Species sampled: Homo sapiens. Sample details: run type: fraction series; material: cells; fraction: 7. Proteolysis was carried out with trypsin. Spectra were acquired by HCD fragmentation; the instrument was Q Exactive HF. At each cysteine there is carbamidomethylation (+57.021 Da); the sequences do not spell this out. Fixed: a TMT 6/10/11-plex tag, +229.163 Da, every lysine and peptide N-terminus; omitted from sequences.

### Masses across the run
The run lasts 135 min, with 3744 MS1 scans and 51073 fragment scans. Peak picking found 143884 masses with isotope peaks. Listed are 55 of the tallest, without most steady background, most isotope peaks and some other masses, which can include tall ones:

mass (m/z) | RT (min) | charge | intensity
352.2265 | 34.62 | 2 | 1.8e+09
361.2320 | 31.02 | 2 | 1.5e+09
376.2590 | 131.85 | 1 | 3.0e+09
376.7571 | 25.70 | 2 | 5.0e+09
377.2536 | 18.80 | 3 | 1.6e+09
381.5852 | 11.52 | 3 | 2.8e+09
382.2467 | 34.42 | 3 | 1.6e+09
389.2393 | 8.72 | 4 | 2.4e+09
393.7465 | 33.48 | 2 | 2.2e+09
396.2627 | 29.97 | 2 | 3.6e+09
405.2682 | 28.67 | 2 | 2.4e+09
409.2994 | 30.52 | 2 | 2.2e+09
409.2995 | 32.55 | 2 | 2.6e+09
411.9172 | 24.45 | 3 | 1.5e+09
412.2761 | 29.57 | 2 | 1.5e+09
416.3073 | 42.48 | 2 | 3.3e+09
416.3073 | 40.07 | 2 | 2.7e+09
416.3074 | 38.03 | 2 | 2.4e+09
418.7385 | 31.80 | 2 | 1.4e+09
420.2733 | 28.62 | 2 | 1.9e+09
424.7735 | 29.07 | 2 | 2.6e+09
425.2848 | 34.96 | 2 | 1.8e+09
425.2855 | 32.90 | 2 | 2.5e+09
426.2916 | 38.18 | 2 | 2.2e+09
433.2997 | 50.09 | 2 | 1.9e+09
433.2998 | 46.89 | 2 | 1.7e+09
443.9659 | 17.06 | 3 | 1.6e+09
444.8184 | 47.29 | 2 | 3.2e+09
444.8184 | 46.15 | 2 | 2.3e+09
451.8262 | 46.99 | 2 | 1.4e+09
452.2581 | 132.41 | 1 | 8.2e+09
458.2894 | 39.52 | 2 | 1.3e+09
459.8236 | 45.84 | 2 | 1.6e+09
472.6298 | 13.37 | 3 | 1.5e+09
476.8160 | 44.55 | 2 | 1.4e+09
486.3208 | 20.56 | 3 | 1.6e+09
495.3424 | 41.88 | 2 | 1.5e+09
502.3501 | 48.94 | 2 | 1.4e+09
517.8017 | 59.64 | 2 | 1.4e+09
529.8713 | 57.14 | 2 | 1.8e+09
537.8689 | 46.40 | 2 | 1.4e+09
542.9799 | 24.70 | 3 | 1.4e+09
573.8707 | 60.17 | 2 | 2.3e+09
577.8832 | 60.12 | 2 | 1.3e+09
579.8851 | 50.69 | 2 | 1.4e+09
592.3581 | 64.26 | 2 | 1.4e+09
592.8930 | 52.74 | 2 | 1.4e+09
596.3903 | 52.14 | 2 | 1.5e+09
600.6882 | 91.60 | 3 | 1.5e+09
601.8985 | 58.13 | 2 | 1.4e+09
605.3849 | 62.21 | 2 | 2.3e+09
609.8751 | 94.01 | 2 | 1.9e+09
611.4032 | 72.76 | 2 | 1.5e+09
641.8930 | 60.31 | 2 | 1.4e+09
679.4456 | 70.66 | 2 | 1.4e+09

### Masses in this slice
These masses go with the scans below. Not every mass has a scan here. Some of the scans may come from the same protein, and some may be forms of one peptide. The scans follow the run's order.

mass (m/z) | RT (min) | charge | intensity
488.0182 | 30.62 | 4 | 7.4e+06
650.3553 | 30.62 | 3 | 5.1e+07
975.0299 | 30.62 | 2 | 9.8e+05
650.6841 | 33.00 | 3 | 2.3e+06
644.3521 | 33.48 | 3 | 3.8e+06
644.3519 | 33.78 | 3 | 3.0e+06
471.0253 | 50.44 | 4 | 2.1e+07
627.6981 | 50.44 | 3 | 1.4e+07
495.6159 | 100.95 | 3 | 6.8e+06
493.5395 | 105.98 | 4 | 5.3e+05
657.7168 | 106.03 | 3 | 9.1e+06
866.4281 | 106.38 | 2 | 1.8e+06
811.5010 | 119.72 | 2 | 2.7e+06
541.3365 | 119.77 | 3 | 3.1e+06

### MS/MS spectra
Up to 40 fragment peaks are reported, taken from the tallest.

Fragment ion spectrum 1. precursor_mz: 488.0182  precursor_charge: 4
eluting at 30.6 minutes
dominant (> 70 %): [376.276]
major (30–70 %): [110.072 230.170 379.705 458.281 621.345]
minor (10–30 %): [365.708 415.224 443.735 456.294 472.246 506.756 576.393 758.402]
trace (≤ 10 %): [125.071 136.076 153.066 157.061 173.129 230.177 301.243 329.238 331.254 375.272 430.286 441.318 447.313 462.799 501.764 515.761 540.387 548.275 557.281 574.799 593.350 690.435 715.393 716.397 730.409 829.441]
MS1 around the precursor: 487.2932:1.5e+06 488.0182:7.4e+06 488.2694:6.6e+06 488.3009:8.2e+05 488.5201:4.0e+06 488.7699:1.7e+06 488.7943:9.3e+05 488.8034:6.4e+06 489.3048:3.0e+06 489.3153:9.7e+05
Interpretation: VEYHAGGSTQNSIK, probability 0.99
Source protein: Adenosine kinase (ADK, P55263)
Fragment ions:
immonium H	110.072
immonium Y	136.076
tag ion	230.170
a1	301.243
b1	329.238
y1	376.276
b4 2+	379.705
b5 2+	415.224
a2	430.286
b6 2+	443.735
b2	458.281
b7 2+	472.246
b8-H2O 2+	506.756
b8 2+	515.761
b9-H2O 2+	557.281
y3	576.393
a3	593.350
b3	621.345
y4	690.435
a4	730.409
b4	758.402
b5	829.441

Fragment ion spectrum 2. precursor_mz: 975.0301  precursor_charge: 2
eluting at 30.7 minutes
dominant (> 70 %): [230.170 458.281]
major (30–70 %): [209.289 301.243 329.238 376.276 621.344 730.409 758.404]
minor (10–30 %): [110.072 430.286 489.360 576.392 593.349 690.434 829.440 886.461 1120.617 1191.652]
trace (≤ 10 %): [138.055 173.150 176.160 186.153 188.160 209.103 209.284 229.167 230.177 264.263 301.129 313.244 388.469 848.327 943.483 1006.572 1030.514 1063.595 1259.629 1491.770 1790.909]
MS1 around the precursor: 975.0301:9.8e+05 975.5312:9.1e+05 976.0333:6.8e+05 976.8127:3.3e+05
The same neutral mass as scan 1, at another charge and at about the same time. Shared peaks include that scan's b1, b2, b3, b4, b5, y1, y3 and y4.
Interpretation: VEYHAGGSTQNSIK, probability 0.99
Source protein: Adenosine kinase (ADK, P55263)
Fragment ions:
immonium H	110.072
int. HA	209.103
tag ion	230.170
int. YH	301.129
a1	301.243
b1	329.238
y1	376.276
a2	430.286
b2	458.281
y2	489.360
y3	576.392
a3	593.349
b3	621.344
y4	690.434
a4	730.409
b4	758.404
b5	829.440
b6	886.461
b7	943.483
y7	1006.572
b8	1030.514
y8	1063.595
y9	1120.617
y10	1191.652
b10	1259.629
y12	1491.770

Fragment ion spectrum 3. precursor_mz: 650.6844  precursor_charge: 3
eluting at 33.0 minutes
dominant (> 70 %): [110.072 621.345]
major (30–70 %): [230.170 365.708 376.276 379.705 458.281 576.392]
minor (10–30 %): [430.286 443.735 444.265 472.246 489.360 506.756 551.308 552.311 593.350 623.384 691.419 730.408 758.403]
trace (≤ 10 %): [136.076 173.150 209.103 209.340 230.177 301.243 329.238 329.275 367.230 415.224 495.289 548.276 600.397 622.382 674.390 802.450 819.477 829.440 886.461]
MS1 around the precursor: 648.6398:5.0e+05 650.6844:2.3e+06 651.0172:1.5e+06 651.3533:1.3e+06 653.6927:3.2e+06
Against scan 2, the neutral mass is about 0.99 Da heavier. Recurring here: that scan's b2, b3, b4, b5, b6, y1, y2 and y3. Shifted by that mass: scan 2's y4 to 691.419.
Interpretation: VEYHAGGSTQN[+0.9840]SIK, probability 0.99
Source protein: Adenosine kinase (ADK, P55263)
Fragment ions:
immonium H	110.072
immonium Y	136.076
int. HA	209.103
tag ion	230.170
a1	301.243
b1	329.238
y1	376.276
b4 2+	379.705
b5 2+	415.224
a2	430.286
b6 2+	443.735
b2	458.281
b7 2+	472.246
y2	489.360
b8-H2O 2+	506.756
y3	576.392
a3	593.350
b3	621.345
y4-NH3	674.390
y4	691.419
a4	730.408
b4	758.403
y5-NH3	802.450
y5	819.477
b5	829.440
b6	886.461

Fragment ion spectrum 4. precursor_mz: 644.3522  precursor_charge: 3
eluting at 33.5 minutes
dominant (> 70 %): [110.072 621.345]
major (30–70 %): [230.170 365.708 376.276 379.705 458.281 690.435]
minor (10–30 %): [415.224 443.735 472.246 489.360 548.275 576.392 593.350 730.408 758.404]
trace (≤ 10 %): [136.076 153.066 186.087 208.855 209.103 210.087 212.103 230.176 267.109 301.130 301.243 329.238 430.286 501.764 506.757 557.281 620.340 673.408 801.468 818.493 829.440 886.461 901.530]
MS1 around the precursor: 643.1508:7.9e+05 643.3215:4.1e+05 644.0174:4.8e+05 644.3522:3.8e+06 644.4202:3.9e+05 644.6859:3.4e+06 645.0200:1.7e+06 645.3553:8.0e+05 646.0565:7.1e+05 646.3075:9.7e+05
Compared with scan 1, the neutral mass is about 18.01 Da lighter. Shared peaks include that scan's b4 2+, b5, b5 2+, b6 2+, b7 2+, y1, y3 and y4. Shifted by that mass, divided by the ion's charge: scan 1's b8 2+ to 506.757.
Interpretation: VEYHAGGS[-18.0106]TQNSIK, probability 0.70; VEYHAGGST[-18.0106]QNSIK, probability 0.20
Source protein: Adenosine kinase (ADK, P55263)
Fragment ions, taking the likeliest candidate:
immonium H	110.072
immonium Y	136.076
int. AGG	186.087
int. HA	209.103
tag ion	230.170
int. YH	301.130
a1	301.243
b1	329.238
y1	376.276
b4 2+	379.705
b5 2+	415.224
a2	430.286
b6 2+	443.735
b2	458.281
b7 2+	472.246
y2	489.360
b8 2+	506.757
b9-H2O 2+	548.275
b9 2+	557.281
y3	576.392
a3	593.350
b3	621.345
y4-NH3	673.408
y4	690.435
a4	730.408
b4	758.404
y5-NH3	801.468
y5	818.493
b5	829.440
b6	886.461
y6-H2O	901.530

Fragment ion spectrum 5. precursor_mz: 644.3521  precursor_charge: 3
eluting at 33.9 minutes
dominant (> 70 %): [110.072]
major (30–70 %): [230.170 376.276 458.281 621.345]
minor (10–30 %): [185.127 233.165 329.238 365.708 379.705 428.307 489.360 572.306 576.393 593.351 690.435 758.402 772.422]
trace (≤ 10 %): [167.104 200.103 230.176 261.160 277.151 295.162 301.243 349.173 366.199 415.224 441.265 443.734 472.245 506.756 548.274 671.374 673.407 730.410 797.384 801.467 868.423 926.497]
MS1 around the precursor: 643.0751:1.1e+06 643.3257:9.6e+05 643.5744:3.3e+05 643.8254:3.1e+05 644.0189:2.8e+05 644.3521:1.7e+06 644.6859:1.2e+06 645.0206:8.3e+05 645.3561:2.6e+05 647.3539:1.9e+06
Against scan 1, this peptide measures about 18.01 Da lighter. Shared peaks include scan 1's b4, b4 2+, b5 2+, b6 2+, b7 2+, y1, y3 and y4. Shifted by that mass, divided by the ion's charge: scan 1's b8 2+ to 506.756.
Interpretation: VEYHAGGS[-18.0106]TQNSIK, probability 0.85
Source protein: Adenosine kinase (ADK, P55263)
Fragment ions:
immonium H	110.072
tag ion	230.170
a1	301.243
b1	329.238
y1	376.276
b4 2+	379.705
b5 2+	415.224
b6 2+	443.734
b2	458.281
b7 2+	472.245
y2	489.360
b8 2+	506.756
b9-H2O 2+	548.274
y3	576.393
a3	593.351
b3	621.345
y4-NH3	673.407
y4	690.435
a4	730.410
b4	758.402
y5-NH3	801.467

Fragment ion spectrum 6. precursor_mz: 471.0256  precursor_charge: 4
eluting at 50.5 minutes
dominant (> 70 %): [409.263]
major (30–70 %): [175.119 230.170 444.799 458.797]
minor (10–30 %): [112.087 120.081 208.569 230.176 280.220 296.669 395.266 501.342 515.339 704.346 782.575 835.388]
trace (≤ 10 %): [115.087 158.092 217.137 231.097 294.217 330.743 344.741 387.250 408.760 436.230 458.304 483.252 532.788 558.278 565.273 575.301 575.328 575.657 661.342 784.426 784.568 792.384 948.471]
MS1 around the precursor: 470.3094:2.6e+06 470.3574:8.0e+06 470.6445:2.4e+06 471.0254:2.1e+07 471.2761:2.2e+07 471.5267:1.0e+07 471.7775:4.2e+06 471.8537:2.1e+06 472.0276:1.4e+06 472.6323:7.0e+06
Interpretation: KTEVLMENFRR, probability 0.99
Source protein: RuvB-like 1 (RUVBL1, Q9Y265)
Fragment ions:
immonium R-NH3	112.087
immonium F	120.081
y1-NH3	158.092
y1	175.119
tag ion	230.170
int. TE	231.097
b1 2+	294.217
y4 2+	296.669
b2 2+	344.741
b3 2+	409.263
b4 2+	458.797
y7 2+	483.252
b5 2+	515.339
y8 2+	532.788
y4-NH3	575.301
y5-NH3	704.346
y6-NH3	835.388
y7-NH3	948.471

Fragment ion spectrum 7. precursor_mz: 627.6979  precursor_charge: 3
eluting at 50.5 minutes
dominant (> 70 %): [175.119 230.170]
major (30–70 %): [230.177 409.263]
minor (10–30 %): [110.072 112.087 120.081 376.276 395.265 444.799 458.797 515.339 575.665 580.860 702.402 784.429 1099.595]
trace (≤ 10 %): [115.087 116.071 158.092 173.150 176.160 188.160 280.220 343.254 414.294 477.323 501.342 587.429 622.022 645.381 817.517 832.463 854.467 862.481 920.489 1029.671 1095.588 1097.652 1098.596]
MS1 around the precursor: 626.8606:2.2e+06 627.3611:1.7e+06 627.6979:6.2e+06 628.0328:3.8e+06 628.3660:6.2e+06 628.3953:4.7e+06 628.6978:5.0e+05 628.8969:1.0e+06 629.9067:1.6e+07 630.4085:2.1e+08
Same neutral mass as scan 6, at another charge and at about the same time. The peaks in common include scan 6's b3 2+, b4 2+, b5 2+ and y1.
Interpretation: KTEVLMENFRR, probability 0.99
Source protein: RuvB-like 1 (RUVBL1, Q9Y265)
Fragment ions:
immonium R-NH3	112.087
immonium F	120.081
y1-NH3	158.092
y1	175.119
tag ion	230.170
b3 2+	409.263
b4 2+	458.797
b5 2+	515.339
b6 2+	580.860
b1	587.429
prec-NH3 3+	622.022
b7 2+	645.381
b8 2+	702.402
b3	817.517
b5	1029.671

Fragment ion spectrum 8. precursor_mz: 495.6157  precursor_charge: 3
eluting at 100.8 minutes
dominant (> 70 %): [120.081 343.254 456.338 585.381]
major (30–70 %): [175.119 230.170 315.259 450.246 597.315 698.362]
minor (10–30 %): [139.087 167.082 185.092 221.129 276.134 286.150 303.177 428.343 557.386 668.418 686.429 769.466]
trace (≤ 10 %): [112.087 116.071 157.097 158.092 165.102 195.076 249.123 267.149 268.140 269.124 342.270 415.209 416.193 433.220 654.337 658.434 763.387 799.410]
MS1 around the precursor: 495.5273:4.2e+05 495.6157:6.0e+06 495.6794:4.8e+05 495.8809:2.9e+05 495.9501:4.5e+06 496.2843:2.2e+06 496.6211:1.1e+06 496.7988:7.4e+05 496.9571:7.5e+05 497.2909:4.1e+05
Interpretation: ILETTTFFQR, probability 0.99
Source protein: UDP-glucose:glycoprotein glucosyltransferase 1 (UGGT1, Q9NYU2)
Fragment ions:
immonium R-NH3	112.087
immonium F	120.081
y1-NH3	158.092
y1	175.119
int. TF-CO	221.129
tag ion	230.170
int. TF	249.123
int. FQ	276.134
y2-NH3	286.150
y2	303.177
a1	315.259
b1	343.254
a2	428.343
y3-NH3	433.220
y3	450.246
b2	456.338
a3	557.386
b3	585.381
y4	597.315
a4	658.434
b4-H2O	668.418
b4	686.429
y5	698.362
b5-H2O	769.466
y6	799.410

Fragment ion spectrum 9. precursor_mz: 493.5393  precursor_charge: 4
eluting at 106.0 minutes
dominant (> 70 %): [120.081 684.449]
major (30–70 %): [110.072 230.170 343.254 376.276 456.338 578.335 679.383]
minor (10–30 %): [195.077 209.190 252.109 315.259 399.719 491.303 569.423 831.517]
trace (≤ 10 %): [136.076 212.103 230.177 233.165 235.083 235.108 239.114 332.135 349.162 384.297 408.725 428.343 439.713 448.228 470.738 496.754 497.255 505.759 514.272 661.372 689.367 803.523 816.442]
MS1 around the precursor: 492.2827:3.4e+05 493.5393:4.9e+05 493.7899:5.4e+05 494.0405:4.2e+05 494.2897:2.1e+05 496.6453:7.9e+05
Interpretation: LIIDFIPNHTSDK, probability 0.99
Source protein: Amino acid transporter heavy chain SLC3A1 (SLC3A1, Q07837)
Fragment ions:
immonium H	110.072
immonium F	120.081
int. PN	212.103
tag ion	230.170
int. HT	239.114
int. NH	252.109
a1	315.259
b1	343.254
int. PNH	349.162
y1	376.276
y5-H2O 2+	399.719
y5 2+	408.725
a2	428.343
b2	456.338
y2	491.303
y7-NH3 2+	505.759
y7 2+	514.272
b3	569.423
y3	578.335
y4-H2O	661.372
y4	679.383
b4	684.449
a5	803.523
y5	816.442
b5	831.517

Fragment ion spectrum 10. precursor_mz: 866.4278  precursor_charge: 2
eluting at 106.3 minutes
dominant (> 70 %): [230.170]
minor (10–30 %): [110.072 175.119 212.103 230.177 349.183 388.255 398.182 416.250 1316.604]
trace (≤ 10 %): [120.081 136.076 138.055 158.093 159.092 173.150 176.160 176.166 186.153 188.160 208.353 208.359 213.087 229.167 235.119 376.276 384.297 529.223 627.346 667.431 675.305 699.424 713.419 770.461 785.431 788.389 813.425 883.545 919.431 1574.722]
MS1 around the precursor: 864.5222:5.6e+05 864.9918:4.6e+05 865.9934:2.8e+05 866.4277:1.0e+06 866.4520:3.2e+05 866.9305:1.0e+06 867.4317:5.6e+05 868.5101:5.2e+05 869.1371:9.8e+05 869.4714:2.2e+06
Interpretation: WPNWMIGGPDSSR, probability 0.99
Source protein: Amino acid transporter heavy chain SLC3A1 (SLC3A1, Q07837)
Fragment ions:
y1-NH3	158.093
immonium W	159.092
y1	175.119
int. GGP	212.103
tag ion	230.170
y3	349.183
a1	388.255
int. PNW	398.182
b1	416.250
int. PNWM	529.223
b3	627.346
y7	675.305
a4	785.431
y8	788.389
b4	813.425
y9	919.431
y12	1316.604

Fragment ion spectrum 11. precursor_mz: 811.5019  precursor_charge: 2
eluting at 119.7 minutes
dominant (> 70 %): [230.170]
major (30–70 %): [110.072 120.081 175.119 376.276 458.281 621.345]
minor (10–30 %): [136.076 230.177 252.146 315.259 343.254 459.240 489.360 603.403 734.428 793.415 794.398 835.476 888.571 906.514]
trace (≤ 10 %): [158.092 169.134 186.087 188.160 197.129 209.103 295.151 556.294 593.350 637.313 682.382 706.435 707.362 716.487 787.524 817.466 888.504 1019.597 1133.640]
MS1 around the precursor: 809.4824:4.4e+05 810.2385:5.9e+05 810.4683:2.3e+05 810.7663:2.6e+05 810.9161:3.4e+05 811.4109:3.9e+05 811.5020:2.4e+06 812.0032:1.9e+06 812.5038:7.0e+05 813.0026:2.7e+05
Interpretation: LDYITALNIK, probability 0.99
Source protein: Amino acid transporter heavy chain SLC3A1 (SLC3A1, Q07837)
Fragment ions:
immonium Y	136.076
tag ion	230.170
a1	315.259
b1	343.254
y1	376.276
b2	458.281
y2	489.360
a3	593.350
y3	603.403
b3	621.345
a4	706.435
y4	716.487
b4	734.428
y5	787.524
b5-H2O	817.466
b5	835.476
b6-H2O	888.504
y6	888.571
b6	906.514
b7	1019.597
b8	1133.640

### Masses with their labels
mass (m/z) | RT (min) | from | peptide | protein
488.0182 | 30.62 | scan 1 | VEYHAGGSTQNSIK | ADK
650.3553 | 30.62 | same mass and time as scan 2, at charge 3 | VEYHAGGSTQNSIK | ADK
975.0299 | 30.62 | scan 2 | VEYHAGGSTQNSIK | ADK
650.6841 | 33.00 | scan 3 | VEYHAGGSTQN[+0.9840]SIK | ADK
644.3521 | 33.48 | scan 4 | VEYHAGGS[-18.0106]TQNSIK (site uncertain) | ADK
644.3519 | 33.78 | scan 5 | VEYHAGGS[-18.0106]TQNSIK | ADK
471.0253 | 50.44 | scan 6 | KTEVLMENFRR | RUVBL1
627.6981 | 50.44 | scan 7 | KTEVLMENFRR | RUVBL1
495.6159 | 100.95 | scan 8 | ILETTTFFQR | UGGT1
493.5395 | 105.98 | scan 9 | LIIDFIPNHTSDK | SLC3A1
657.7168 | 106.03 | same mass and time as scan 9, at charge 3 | LIIDFIPNHTSDK | SLC3A1
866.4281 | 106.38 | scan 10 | WPNWMIGGPDSSR | SLC3A1
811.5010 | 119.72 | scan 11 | LDYITALNIK | SLC3A1
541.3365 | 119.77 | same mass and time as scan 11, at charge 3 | LDYITALNIK | SLC3A1

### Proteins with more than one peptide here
- Scans 9, 10 and 11: 3 peptides of Amino acid transporter heavy chain SLC3A1 (SLC3A1, Q07837). These scans cover residues 149-158, 207-219 and 440-452 of its 685 residues.